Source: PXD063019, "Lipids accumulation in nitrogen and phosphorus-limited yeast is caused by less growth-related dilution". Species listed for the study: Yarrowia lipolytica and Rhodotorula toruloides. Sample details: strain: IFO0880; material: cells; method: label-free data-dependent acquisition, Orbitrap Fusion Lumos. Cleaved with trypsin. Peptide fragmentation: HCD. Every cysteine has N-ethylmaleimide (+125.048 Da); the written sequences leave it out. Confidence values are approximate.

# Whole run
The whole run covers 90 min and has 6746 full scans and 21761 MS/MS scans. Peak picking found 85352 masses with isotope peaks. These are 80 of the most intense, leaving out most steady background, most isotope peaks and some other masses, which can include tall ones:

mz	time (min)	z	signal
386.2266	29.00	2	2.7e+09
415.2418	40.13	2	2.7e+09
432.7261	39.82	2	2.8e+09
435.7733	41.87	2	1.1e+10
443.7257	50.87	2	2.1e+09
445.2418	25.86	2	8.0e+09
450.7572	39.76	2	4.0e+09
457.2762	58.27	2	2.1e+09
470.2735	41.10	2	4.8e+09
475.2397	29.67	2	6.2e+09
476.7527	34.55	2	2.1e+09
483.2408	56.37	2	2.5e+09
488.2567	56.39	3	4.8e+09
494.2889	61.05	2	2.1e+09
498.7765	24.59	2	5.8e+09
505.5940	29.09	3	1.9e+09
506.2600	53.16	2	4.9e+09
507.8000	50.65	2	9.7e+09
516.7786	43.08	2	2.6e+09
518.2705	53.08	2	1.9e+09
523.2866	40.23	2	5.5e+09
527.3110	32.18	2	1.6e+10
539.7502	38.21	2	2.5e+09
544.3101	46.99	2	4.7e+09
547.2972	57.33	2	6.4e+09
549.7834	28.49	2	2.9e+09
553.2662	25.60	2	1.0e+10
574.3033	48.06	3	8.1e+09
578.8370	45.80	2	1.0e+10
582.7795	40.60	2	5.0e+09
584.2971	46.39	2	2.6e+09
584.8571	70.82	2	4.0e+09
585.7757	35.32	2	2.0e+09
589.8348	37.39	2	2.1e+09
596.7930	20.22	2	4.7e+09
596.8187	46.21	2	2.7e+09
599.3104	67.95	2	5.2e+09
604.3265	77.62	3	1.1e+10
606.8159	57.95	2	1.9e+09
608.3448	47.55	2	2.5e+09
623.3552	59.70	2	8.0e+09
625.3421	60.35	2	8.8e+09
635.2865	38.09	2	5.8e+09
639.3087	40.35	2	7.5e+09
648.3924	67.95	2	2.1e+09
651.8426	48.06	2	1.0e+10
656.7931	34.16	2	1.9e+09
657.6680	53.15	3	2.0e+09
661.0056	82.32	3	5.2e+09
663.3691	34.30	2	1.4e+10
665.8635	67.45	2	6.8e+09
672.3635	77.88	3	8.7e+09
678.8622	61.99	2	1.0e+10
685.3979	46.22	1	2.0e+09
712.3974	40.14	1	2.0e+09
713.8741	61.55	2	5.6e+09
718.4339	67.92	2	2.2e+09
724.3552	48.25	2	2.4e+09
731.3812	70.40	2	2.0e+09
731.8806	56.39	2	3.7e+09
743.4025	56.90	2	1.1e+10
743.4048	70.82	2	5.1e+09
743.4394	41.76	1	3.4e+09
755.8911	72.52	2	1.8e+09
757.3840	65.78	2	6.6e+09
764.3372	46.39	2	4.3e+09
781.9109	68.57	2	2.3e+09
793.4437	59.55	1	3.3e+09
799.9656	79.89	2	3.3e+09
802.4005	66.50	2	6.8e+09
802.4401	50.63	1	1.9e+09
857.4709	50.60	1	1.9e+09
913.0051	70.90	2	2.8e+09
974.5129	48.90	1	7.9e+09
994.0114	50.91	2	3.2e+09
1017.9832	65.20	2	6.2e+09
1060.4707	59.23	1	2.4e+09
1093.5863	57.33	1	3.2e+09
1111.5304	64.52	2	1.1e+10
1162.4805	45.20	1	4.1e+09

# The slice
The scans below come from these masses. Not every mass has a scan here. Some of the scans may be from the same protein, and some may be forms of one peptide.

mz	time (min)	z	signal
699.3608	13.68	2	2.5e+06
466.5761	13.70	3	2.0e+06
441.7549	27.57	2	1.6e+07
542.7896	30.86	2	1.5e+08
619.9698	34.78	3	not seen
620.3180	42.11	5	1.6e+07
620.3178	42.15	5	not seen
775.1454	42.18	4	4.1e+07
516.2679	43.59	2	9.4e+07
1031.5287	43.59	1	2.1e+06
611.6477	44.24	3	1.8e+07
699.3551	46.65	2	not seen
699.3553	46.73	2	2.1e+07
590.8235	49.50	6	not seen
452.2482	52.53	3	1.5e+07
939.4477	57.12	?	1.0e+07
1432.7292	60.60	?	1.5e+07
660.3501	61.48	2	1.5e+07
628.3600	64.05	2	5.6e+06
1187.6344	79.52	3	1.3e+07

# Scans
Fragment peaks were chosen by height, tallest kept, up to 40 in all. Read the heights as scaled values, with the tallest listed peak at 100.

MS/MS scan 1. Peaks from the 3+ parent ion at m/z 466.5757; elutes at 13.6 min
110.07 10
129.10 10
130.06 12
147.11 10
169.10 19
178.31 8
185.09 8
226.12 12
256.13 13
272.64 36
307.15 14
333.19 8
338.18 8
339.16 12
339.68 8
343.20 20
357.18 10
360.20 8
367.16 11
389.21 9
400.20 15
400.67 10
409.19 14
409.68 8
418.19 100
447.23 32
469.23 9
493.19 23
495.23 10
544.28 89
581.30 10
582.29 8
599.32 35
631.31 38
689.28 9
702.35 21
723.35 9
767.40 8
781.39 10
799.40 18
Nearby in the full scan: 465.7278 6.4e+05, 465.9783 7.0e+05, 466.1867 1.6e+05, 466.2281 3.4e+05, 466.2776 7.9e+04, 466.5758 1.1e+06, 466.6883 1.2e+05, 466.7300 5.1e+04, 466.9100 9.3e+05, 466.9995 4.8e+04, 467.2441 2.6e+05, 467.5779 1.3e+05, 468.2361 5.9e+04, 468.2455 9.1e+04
Best match: NKPASTPASPSGAGR [good, 90%]
From: Uncharacterized protein (FGENESH: predicted gene_7.525, A0A0K3CF08)
Interpreted peaks: 360.20: y4, 447.23: y5, 544.28: y6, 272.64: y6(2+), 631.31: y7, 702.35: y8, 799.40: y9, 400.20: y9(2+), 599.32: b6, 767.40: b8, 307.15: y7-H2O(2+), 781.39: y9-H2O, 226.12: b2-NH3, 581.30: b6-H2O, 582.29: b6-NH3, 339.68: b7-H2O(2+), 169.10: int(PA), 185.09: int(SP), 256.13: int(PAS), 357.18: int(PAST)

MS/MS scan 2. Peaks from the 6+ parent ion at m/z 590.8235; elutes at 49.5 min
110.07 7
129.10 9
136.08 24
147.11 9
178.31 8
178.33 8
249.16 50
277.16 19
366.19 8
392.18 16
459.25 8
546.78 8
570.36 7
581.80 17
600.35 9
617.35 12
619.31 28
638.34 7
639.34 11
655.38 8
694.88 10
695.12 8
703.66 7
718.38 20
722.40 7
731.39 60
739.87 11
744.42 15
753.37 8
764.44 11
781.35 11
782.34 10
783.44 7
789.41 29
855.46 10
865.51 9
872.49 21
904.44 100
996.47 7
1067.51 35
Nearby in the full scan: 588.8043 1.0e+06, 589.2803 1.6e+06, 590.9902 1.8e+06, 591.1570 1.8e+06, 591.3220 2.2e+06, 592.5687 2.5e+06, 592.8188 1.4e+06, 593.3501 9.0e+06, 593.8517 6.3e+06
Best match: RPPVATAAPPKPPRQPSTLVGDTLDGHAGPVAGPSK [good, 90%]
From: BY PROTMAP: gi|472586802|gb|EMS24321.1| BRCT domain protein Brc1 [Rhodosporidium toruloides NP11] gi|647398214|emb|CDR41900.1| RHTO0S06e07624g1_1 [Rhodosporidium toruloides] (FGENESH: predicted gene_3.485, A0A0K3CBA2)
Interpreted peaks: 147.11: y1, 459.25: y5, 655.38: y7, 783.44: y9, 546.78: y12(2+), 739.87: y16(2+), 789.41: y17(2+), 764.44: b8, 617.35: b18(3+), 129.10: y1-H2O, 110.07: imm. H

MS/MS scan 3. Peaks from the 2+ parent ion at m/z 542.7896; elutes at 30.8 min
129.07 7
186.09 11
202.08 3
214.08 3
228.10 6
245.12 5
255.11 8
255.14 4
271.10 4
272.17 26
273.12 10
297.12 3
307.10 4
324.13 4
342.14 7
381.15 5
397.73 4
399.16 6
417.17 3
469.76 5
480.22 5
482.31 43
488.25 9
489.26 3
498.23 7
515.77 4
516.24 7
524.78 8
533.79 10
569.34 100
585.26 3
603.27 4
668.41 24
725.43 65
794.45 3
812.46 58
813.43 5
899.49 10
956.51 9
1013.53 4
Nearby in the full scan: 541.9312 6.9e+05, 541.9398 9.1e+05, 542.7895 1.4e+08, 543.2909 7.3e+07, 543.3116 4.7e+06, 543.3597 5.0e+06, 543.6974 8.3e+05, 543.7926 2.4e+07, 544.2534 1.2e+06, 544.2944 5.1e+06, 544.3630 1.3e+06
Best match: AGGSSGVSPIPR [fair, 75%] or AGGSSGVSPLPR [speculative, 25%]
The I/L forms fit the peaks equally well.
From: Uncharacterized protein (FGENESH: predicted gene_7.525, A0A0K3CF08)
Interpreted peaks (best match): 272.17: y2, 482.31: y4, 569.34: y5, 668.41: y6, 725.43: y7, 812.46: y8, 899.49: y9, 956.51: y10, 1013.53: y11, 129.07: b2, 186.09: b3, 273.12: b4, 417.17: b6, 516.24: b7, 603.27: b8, 255.14: y2-NH3, 794.45: y8-H2O, 397.73: y8-H2O(2+), 469.76: y10-H2O(2+), 255.11: b4-H2O, 342.14: b5-H2O, 399.16: b6-H2O, 498.23: b7-H2O, 585.26: b8-H2O, 245.12: a4, 488.25: a7, 533.79: parent-H2O(2+), 202.08: int(GGS)

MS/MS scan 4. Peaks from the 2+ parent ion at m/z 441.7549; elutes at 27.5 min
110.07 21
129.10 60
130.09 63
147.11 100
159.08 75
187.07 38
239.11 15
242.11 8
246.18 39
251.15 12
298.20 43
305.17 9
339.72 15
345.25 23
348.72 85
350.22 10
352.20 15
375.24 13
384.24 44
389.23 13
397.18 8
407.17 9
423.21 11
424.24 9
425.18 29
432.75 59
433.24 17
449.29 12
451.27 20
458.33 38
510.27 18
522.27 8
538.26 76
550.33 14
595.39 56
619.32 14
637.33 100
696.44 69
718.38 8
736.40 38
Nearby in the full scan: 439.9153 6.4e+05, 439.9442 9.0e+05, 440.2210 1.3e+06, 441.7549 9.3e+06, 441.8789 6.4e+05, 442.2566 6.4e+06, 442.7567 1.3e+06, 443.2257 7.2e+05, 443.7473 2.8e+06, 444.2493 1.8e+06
Best match: DATHLVVK [firm, 99%]
From: BY PROTMAP: gi|472586802|gb|EMS24321.1| BRCT domain protein Brc1 [Rhodosporidium toruloides NP11] gi|647398214|emb|CDR41900.1| RHTO0S06e07624g1_1 [Rhodosporidium toruloides] (FGENESH: predicted gene_3.485, A0A0K3CBA2)
Interpreted peaks: 147.11: y1, 246.18: y2, 345.25: y3, 458.33: y4, 595.39: y5, 298.20: y5(2+), 696.44: y6, 348.72: y6(2+), 384.24: y7(2+), 187.07: b2, 425.18: b4, 538.26: b5, 637.33: b6, 736.40: b7, 129.10: y1-H2O, 130.09: y1-NH3, 339.72: y6-H2O(2+), 375.24: y7-H2O(2+), 407.17: b4-H2O, 619.32: b6-H2O, 718.38: b7-H2O, 159.08: a2, 397.18: a4, 510.27: a5, 432.75: parent-H2O(2+), 433.24: parent-NH3(2+), 239.11: int(TH), 251.15: int(HL), 350.22: int(HLV), 352.20: int(THL), 449.29: int(HLVV), 451.27: int(THLV), 110.07: imm. H

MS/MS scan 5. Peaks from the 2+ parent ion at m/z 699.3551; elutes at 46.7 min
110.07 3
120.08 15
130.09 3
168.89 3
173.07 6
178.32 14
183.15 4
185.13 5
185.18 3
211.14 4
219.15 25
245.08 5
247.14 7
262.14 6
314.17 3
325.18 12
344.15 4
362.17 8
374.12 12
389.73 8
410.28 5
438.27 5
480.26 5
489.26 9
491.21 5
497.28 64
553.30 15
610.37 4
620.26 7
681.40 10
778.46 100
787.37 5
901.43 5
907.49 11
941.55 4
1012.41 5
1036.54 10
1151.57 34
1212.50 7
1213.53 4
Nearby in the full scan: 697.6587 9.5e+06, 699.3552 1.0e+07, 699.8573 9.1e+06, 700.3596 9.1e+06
Best match: FVDEEPALPPQR [firm, 99%]
From: Required for respiratory growth protein 9, mitochondrial (FGENESH: predicted gene_18.74, A0A0K3CS48)
Interpreted peaks: 497.28: y4, 610.37: y5, 681.40: y6, 778.46: y7, 389.73: y7(2+), 907.49: y8, 1036.54: y9, 1151.57: y10, 247.14: b2, 362.17: b3, 491.21: b4, 620.26: b5, 901.43: b8, 480.26: y4-NH3, 219.15: a2, 183.15: int(LP-CO), 185.13: int(AL), 211.14: int(LP), 245.08: int(DE), 344.15: int(VDE), 374.12: int(DEE), 120.08: imm. F

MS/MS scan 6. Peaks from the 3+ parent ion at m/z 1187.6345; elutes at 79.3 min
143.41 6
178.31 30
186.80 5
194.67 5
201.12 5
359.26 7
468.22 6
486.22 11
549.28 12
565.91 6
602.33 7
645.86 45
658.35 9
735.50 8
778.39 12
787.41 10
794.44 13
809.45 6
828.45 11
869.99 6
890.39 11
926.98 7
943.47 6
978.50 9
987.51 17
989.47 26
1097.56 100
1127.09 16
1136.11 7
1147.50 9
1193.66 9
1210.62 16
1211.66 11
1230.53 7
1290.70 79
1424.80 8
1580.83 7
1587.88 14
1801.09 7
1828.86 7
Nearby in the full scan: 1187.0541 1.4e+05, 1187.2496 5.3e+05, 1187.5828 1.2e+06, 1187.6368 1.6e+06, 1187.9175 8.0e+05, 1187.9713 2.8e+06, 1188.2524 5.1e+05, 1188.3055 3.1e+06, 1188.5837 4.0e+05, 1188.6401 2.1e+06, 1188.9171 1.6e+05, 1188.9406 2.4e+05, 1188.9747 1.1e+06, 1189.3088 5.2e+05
Best match: LSLSPPNAANTTHASPLSLTPSLPPVSTPAAAASPPK [tentative, 60%]
From: Uncharacterized protein (FGENESH: predicted gene_7.525, A0A0K3CF08), if the peptide is right
Interpreted peaks: 809.45: y9, 1193.66: y13, 1290.70: y14, 645.86: y14(2+), 1587.88: y17, 794.44: y17(2+), 1580.83: y33(2+), 201.12: b2, 987.51: b20(2+), 1136.11: b23(2+), 978.50: b20-H2O(2+), 1127.09: b23-H2O(2+), 468.22: int(PNAAN)

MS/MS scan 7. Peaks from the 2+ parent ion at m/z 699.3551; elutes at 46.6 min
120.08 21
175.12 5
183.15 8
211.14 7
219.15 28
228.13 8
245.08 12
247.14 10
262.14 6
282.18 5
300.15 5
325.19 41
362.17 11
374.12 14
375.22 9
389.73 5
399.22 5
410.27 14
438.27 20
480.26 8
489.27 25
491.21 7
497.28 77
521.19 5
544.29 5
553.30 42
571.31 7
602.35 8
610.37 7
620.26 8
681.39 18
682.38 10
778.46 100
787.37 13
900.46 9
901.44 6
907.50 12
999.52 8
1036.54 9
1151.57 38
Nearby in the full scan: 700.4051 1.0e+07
Same precursor as scan 5 and at about the same time. Recurring here: scan 5's b8, y4, y5, y7, y7(2+), y8, y9 and y10.
Best match: FVDEEPALPPQR [firm, 99%]
From: Required for respiratory growth protein 9, mitochondrial (FGENESH: predicted gene_18.74, A0A0K3CS48)
Interpreted peaks: 175.12: y1, 497.28: y4, 610.37: y5, 778.46: y7, 389.73: y7(2+), 907.50: y8, 1036.54: y9, 1151.57: y10, 247.14: b2, 362.17: b3, 491.21: b4, 620.26: b5, 901.44: b8, 480.26: y4-NH3, 219.15: a2, 183.15: int(LP-CO), 211.14: int(LP), 245.08: int(DE), 282.18: int(PAL), 374.12: int(DEE), 120.08: imm. F

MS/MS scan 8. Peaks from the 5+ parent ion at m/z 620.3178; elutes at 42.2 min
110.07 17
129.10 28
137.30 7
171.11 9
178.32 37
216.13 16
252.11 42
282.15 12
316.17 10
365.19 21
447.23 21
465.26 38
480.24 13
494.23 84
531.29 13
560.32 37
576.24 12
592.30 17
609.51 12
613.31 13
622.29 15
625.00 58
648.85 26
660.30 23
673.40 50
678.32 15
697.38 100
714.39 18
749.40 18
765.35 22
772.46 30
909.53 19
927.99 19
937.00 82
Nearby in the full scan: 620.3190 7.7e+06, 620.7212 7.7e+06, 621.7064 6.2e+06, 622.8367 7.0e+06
Best match: NHLEPSSSSASKPPSPTPNTATHVILGTNR [firm, 99%]
From: BY PROTMAP: gi|472586802|gb|EMS24321.1| BRCT domain protein Brc1 [Rhodosporidium toruloides NP11] gi|647398214|emb|CDR41900.1| RHTO0S06e07624g1_1 [Rhodosporidium toruloides] (FGENESH: predicted gene_3.485, A0A0K3CBA2)
Interpreted peaks: 447.23: y4, 560.32: y5, 673.40: y6, 909.53: y8, 648.85: y12(2+), 697.38: y13(2+), 465.26: y13(3+), 531.29: y15(3+), 937.00: y18(2+), 625.00: y18(3+), 749.40: y22(3+), 252.11: b2, 365.19: b3, 494.23: b4, 678.32: b6, 765.35: b7, 927.99: y18-H2O(2+), 660.30: b6-H2O, 171.11: int(LG), 216.13: int(SK), 282.15: int(PPS), 622.29: int(PNTATH), 110.07: imm. H

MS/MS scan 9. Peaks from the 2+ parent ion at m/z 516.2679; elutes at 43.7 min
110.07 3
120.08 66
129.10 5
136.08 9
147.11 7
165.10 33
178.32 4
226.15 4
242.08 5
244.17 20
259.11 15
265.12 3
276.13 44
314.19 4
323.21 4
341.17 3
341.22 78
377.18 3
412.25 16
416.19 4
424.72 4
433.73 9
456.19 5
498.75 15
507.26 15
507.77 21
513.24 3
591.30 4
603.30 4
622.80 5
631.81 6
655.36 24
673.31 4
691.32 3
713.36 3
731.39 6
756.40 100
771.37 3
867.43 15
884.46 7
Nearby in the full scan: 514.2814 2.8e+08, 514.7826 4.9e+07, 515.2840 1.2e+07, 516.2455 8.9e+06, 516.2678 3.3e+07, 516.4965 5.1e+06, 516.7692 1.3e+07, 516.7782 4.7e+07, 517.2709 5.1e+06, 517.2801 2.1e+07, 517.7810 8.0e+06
Best match: FQTGWAPPK [firm, 99%]
From: Required for respiratory growth protein 9, mitochondrial (FGENESH: predicted gene_18.74, A0A0K3CS48)
Interpreted peaks: 147.11: y1, 244.17: y2, 341.22: y3, 412.25: y4, 655.36: y6, 756.40: y7, 884.46: y8, 276.13: b2, 377.18: b3, 691.32: b6, 129.10: y1-H2O, 226.15: y2-H2O, 323.21: y3-H2O, 867.43: y8-NH3, 433.73: y8-H2O(2+), 259.11: b2-NH3, 416.19: b4-H2O, 673.31: b6-H2O, 507.26: parent-H2O(2+), 120.08: imm. F

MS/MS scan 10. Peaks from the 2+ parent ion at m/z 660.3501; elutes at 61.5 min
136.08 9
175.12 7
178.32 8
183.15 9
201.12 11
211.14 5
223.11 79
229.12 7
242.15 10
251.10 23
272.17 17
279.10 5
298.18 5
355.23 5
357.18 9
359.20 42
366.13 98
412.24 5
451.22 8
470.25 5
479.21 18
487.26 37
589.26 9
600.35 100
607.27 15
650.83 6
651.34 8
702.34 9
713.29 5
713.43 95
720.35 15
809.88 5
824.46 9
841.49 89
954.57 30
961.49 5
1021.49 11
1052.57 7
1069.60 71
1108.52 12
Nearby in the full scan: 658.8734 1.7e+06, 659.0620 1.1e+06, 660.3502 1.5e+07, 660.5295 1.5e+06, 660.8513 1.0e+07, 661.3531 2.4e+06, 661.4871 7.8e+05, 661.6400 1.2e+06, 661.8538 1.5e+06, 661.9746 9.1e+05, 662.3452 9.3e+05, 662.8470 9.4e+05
Best match: SYDLQILQSPR [firm, 99%]
From: BY PROTMAP: gi|472586802|gb|EMS24321.1| BRCT domain protein Brc1 [Rhodosporidium toruloides NP11] gi|647398214|emb|CDR41900.1| RHTO0S06e07624g1_1 [Rhodosporidium toruloides] (FGENESH: predicted gene_3.485, A0A0K3CBA2)
Interpreted peaks: 175.12: y1, 272.17: y2, 359.20: y3, 487.26: y4, 600.35: y5, 713.43: y6, 841.49: y7, 954.57: y8, 1069.60: y9, 251.10: b2, 366.13: b3, 479.21: b4, 607.27: b5, 720.35: b6, 961.49: b8, 824.46: y7-NH3, 412.24: y7-H2O(2+), 1052.57: y9-NH3, 589.26: b5-H2O, 702.34: b6-H2O, 223.11: a2, 451.22: a4, 201.12: int(DL-CO), 229.12: int(DL), 242.15: int(LQ), 279.10: int(YD), 355.23: int(LQI), 357.18: int(DLQ), 136.08: imm. Y

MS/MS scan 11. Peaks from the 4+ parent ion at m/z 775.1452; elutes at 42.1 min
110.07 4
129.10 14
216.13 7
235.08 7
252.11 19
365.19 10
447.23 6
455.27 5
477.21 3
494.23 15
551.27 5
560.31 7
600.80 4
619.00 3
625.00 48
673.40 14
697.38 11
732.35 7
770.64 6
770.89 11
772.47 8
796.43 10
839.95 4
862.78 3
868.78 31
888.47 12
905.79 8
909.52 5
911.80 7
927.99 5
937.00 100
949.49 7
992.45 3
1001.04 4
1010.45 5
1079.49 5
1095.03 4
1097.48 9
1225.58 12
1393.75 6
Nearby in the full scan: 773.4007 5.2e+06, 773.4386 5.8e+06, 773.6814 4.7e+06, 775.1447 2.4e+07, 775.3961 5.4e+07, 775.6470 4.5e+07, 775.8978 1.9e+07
The same neutral mass as scan 8, at another charge and at about the same time. Shared peaks include scan 8's b4, y4, y5, y6, y8, y13(2+), y18(2+) and y18(3+).
Best match: NHLEPSSSSASKPPSPTPNTATHVILGTNR [firm, 99%]
From: BY PROTMAP: gi|472586802|gb|EMS24321.1| BRCT domain protein Brc1 [Rhodosporidium toruloides NP11] gi|647398214|emb|CDR41900.1| RHTO0S06e07624g1_1 [Rhodosporidium toruloides] (FGENESH: predicted gene_3.485, A0A0K3CBA2)
Interpreted peaks: 447.23: y4, 560.31: y5, 673.40: y6, 772.47: y7, 909.52: y8, 455.27: y8(2+), 1393.75: y13, 697.38: y13(2+), 796.43: y15(2+), 839.95: y16(2+), 888.47: y17(2+), 937.00: y18(2+), 625.00: y18(3+), 1001.04: y19(2+), 868.78: y26(3+), 911.80: y27(3+), 949.49: y28(3+), 252.11: b2, 365.19: b3, 494.23: b4, 1010.45: b10, 1097.48: b11, 1225.58: b12, 1095.03: b22(2+), 927.99: y18-H2O(2+), 235.08: b2-NH3, 477.21: b4-NH3, 992.45: b10-H2O, 770.64: parent-H2O(4+), 770.89: parent-NH3(4+), 216.13: int(SK), 110.07: imm. H

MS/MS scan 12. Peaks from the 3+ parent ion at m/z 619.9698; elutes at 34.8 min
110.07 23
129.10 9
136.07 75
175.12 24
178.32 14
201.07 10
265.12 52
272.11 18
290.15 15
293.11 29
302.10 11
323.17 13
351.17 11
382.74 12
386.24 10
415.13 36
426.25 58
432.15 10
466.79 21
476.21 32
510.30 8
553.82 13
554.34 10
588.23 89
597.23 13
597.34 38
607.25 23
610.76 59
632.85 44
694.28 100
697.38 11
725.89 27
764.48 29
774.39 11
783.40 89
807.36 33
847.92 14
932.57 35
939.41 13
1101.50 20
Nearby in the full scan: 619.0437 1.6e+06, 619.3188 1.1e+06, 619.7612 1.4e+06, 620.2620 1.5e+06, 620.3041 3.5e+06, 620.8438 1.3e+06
Best match: YEDGEASSSPAPIKPPGR [firm, 99%]
From: Uncharacterized protein (FGENESH: predicted gene_7.525, A0A0K3CF08)
Interpreted peaks: 175.12: y1, 426.25: y4, 554.34: y5, 764.48: y7, 382.74: y7(2+), 932.57: y9, 466.79: y9(2+), 510.30: y10(2+), 553.82: y11(2+), 597.34: y12(2+), 632.85: y13(2+), 697.38: y14(2+), 725.89: y15(2+), 783.40: y16(2+), 847.92: y17(2+), 293.11: b2, 774.39: y16-H2O(2+), 265.12: a2, 302.10: int(EDG), 136.07: imm. Y

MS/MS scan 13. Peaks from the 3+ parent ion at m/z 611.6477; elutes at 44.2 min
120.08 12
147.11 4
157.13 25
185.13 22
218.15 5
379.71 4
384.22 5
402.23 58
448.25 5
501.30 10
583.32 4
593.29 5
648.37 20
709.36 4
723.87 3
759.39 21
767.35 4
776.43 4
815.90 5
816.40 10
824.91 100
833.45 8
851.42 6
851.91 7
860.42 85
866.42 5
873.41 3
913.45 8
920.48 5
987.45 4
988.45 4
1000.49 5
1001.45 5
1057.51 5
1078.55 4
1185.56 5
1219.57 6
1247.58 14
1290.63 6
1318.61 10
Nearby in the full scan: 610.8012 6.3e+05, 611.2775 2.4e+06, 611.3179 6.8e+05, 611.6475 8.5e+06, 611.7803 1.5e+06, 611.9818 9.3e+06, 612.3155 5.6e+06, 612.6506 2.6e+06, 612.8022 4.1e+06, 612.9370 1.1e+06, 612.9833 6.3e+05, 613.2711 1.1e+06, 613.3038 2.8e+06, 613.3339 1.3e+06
Best match: IAMARPDGTSGQFVPSAK [firm, 99%]
From: Uncharacterized protein (FGENESH: predicted gene_7.525, A0A0K3CF08)
Interpreted peaks: 147.11: y1, 218.15: y2, 402.23: y4, 501.30: y5, 648.37: y6, 776.43: y7, 833.45: y8, 920.48: y9, 1078.55: y11, 1290.63: y13, 723.87: y14(2+), 759.39: y15(2+), 824.91: y16(2+), 860.42: y17(2+), 185.13: b2, 913.45: b9, 1000.49: b10, 1057.51: b11, 1185.56: b12, 593.29: b12(2+), 384.22: y4-H2O, 379.71: y7-H2O(2+), 815.90: y16-H2O(2+), 816.40: y16-NH3(2+), 851.42: y17-H2O(2+), 851.91: y17-NH3(2+), 157.13: a2, 120.08: imm. F

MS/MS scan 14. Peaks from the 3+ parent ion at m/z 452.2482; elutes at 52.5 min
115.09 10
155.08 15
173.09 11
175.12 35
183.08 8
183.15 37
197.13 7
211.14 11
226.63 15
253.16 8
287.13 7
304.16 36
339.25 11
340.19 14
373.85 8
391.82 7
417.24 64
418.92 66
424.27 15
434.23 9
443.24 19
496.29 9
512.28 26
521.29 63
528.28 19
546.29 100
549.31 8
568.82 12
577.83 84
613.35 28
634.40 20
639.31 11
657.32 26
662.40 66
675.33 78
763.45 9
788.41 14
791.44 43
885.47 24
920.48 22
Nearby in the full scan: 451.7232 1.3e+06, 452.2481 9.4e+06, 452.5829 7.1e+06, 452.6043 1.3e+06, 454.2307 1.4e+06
Best match: EALRPLEELER [firm, 99%]
From: BY PROTMAP: gi|472586802|gb|EMS24321.1| BRCT domain protein Brc1 [Rhodosporidium toruloides NP11] gi|647398214|emb|CDR41900.1| RHTO0S06e07624g1_1 [Rhodosporidium toruloides] (FGENESH: predicted gene_3.485, A0A0K3CBA2)
Interpreted peaks: 175.12: y1, 304.16: y2, 417.24: y3, 546.29: y4, 675.33: y5, 788.41: y6, 885.47: y7, 443.24: y7(2+), 521.29: y8(2+), 577.83: y9(2+), 613.35: y10(2+), 287.13: y2-NH3, 528.28: y4-H2O, 657.32: y5-H2O, 434.23: y7-H2O(2+), 512.28: y8-H2O(2+), 568.82: y9-H2O(2+), 183.08: b2-H2O, 226.63: b4-H2O(2+), 549.31: b5-H2O, 662.40: b6-H2O, 791.44: b7-H2O, 920.48: b8-H2O, 173.09: a2, 183.15: int(PL-CO), 211.14: int(PL), 340.19: int(PLE), 496.29: int(RPLE)

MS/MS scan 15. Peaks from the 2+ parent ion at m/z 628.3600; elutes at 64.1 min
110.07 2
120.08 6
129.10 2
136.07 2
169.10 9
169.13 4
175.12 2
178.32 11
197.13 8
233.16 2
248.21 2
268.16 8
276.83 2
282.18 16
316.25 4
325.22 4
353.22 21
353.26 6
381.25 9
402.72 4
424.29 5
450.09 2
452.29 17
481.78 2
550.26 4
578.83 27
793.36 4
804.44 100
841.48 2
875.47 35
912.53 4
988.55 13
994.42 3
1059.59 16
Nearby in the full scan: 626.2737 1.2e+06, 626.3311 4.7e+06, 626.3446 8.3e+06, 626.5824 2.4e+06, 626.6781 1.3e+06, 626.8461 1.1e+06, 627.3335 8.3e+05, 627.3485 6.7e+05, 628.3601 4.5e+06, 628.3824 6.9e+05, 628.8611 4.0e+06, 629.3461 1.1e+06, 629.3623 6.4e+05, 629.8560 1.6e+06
Best match: VPALAPFVSQAR [firm, 99%]
From: BY PROTMAP: gi|472587984|gb|EMS25480.1| Exocyst complex, component Exoc1 [Rhodosporidium toruloides NP11] gi|647401513|emb|CDR47803.1| RHTO0S15e02168g1_1 [Rhodosporidium toruloides] (FGENESH: predicted gene_7.444, A0A0K3CGY4)
Interpreted peaks: 175.12: y1, 804.44: y7, 402.72: y7(2+), 875.47: y8, 988.55: y9, 1059.59: y10, 578.83: y11(2+), 197.13: b2, 268.16: b3, 381.25: b4, 452.29: b5, 169.13: a2, 353.26: a4, 424.29: a5, 169.10: int(PA), 282.18: int(PAL), 353.22: int(PALA), 120.08: imm. F

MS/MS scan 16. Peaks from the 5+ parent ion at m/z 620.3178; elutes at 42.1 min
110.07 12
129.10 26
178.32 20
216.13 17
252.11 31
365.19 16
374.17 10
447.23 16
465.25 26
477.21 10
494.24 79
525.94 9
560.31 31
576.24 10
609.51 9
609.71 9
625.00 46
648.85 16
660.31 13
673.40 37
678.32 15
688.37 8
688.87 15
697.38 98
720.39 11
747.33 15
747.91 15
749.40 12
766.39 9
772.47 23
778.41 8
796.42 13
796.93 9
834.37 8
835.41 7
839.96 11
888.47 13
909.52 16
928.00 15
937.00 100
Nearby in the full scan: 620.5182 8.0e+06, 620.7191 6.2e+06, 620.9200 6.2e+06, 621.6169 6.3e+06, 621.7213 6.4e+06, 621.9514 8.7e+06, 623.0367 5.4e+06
The same precursor as scan 8 and at about the same time. Recurring here: scan 8's y6, y8, y12(2+), y13(2+), y13(3+), y18(2+), y18(3+) and y22(3+).
Best match: NHLEPSSSSASKPPSPTPNTATHVILGTNR [firm, 99%]
From: BY PROTMAP: gi|472586802|gb|EMS24321.1| BRCT domain protein Brc1 [Rhodosporidium toruloides NP11] gi|647398214|emb|CDR41900.1| RHTO0S06e07624g1_1 [Rhodosporidium toruloides] (FGENESH: predicted gene_3.485, A0A0K3CBA2)
Interpreted peaks: 447.23: y4, 560.31: y5, 673.40: y6, 772.47: y7, 909.52: y8, 648.85: y12(2+), 697.38: y13(2+), 465.25: y13(3+), 747.91: y14(2+), 796.42: y15(2+), 839.96: y16(2+), 888.47: y17(2+), 937.00: y18(2+), 625.00: y18(3+), 720.39: y21(3+), 749.40: y22(3+), 778.41: y23(3+), 252.11: b2, 365.19: b3, 494.24: b4, 678.32: b6, 688.37: y13-H2O(2+), 688.87: y13-NH3(2+), 928.00: y18-H2O(2+), 477.21: b4-NH3, 660.31: b6-H2O, 747.33: b7-H2O, 374.17: b7-H2O(2+), 834.37: b8-H2O, 216.13: int(SK), 110.07: imm. H

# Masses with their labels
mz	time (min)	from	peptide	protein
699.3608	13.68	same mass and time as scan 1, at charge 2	NKPASTPASPSGAGR	Uncharacterized protein (A0A0K3CF08)
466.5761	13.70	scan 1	NKPASTPASPSGAGR	Uncharacterized protein (A0A0K3CF08)
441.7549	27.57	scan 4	DATHLVVK	BY PROTMAP: gi|472586802|gb|EMS24321.1| BRCT domain protein Brc1 [Rhodosporidium toruloides NP11] gi|647398214|emb|CDR41900.1| RHTO0S06e07624g1_1 [Rhodosporidium toruloides] (A0A0K3CBA2)
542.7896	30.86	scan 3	AGGSSGVSPIPR (I or L uncertain)	Uncharacterized protein (A0A0K3CF08)
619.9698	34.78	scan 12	YEDGEASSSPAPIKPPGR	Uncharacterized protein (A0A0K3CF08)
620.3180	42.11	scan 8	NHLEPSSSSASKPPSPTPNTATHVILGTNR	BY PROTMAP: gi|472586802|gb|EMS24321.1| BRCT domain protein Brc1 [Rhodosporidium toruloides NP11] gi|647398214|emb|CDR41900.1| RHTO0S06e07624g1_1 [Rhodosporidium toruloides] (A0A0K3CBA2)
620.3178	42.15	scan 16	NHLEPSSSSASKPPSPTPNTATHVILGTNR	BY PROTMAP: gi|472586802|gb|EMS24321.1| BRCT domain protein Brc1 [Rhodosporidium toruloides NP11] gi|647398214|emb|CDR41900.1| RHTO0S06e07624g1_1 [Rhodosporidium toruloides] (A0A0K3CBA2)
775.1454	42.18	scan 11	NHLEPSSSSASKPPSPTPNTATHVILGTNR	BY PROTMAP: gi|472586802|gb|EMS24321.1| BRCT domain protein Brc1 [Rhodosporidium toruloides NP11] gi|647398214|emb|CDR41900.1| RHTO0S06e07624g1_1 [Rhodosporidium toruloides] (A0A0K3CBA2)
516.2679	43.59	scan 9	FQTGWAPPK	Required for respiratory growth protein 9, mitochondrial (A0A0K3CS48)
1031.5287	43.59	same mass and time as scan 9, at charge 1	FQTGWAPPK	Required for respiratory growth protein 9, mitochondrial (A0A0K3CS48)
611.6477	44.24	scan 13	IAMARPDGTSGQFVPSAK	Uncharacterized protein (A0A0K3CF08)
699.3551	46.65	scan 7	FVDEEPALPPQR	Required for respiratory growth protein 9, mitochondrial (A0A0K3CS48)
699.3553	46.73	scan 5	FVDEEPALPPQR	Required for respiratory growth protein 9, mitochondrial (A0A0K3CS48)
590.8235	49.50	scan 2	RPPVATAAPPKPPRQPSTLVGDTLDGHAGPVAGPSK	BY PROTMAP: gi|472586802|gb|EMS24321.1| BRCT domain protein Brc1 [Rhodosporidium toruloides NP11] gi|647398214|emb|CDR41900.1| RHTO0S06e07624g1_1 [Rhodosporidium toruloides] (A0A0K3CBA2)
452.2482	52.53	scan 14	EALRPLEELER	BY PROTMAP: gi|472586802|gb|EMS24321.1| BRCT domain protein Brc1 [Rhodosporidium toruloides NP11] gi|647398214|emb|CDR41900.1| RHTO0S06e07624g1_1 [Rhodosporidium toruloides] (A0A0K3CBA2)
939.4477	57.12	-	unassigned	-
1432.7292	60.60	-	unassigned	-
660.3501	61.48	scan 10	SYDLQILQSPR	BY PROTMAP: gi|472586802|gb|EMS24321.1| BRCT domain protein Brc1 [Rhodosporidium toruloides NP11] gi|647398214|emb|CDR41900.1| RHTO0S06e07624g1_1 [Rhodosporidium toruloides] (A0A0K3CBA2)
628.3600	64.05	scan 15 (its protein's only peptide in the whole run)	VPALAPFVSQAR	BY PROTMAP: gi|472587984|gb|EMS25480.1| Exocyst complex, component Exoc1 [Rhodosporidium toruloides NP11] gi|647401513|emb|CDR47803.1| RHTO0S15e02168g1_1 [Rhodosporidium toruloides] (A0A0K3CGY4) (rests on one peptide)
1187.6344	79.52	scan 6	LSLSPPNAANTTHASPLSLTPSLPPVSTPAAAASPPK (uncertain)	Uncharacterized protein (A0A0K3CF08), if the peptide is right

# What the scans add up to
- Scans 1, 3, 12 and 13: 4 peptides of Uncharacterized protein (FGENESH: predicted gene_7.525, A0A0K3CF08). These scans cover residues 215-232, 246-263, 268-282 and 393-404 of its 660 residues. Scan 6 may belong here too.
- Scans 2, 4, 8, 10, 11, 14 and 16: 5 peptides of BY PROTMAP: gi|472586802|gb|EMS24321.1| BRCT domain protein Brc1 [Rhodosporidium toruloides NP11] gi|647398214|emb|CDR41900.1| RHTO0S06e07624g1_1 [Rhodosporidium toruloides] (FGENESH: predicted gene_3.485, A0A0K3CBA2). These scans cover residues 140-150, 276-305, 628-638, 703-738 and 1033-1040 of its 1209 residues.
- Scans 5, 7 and 9: 2 peptides of Required for respiratory growth protein 9, mitochondrial (FGENESH: predicted gene_18.74, A0A0K3CS48). These scans cover residues 108-119 and 274-282 of its 514 residues.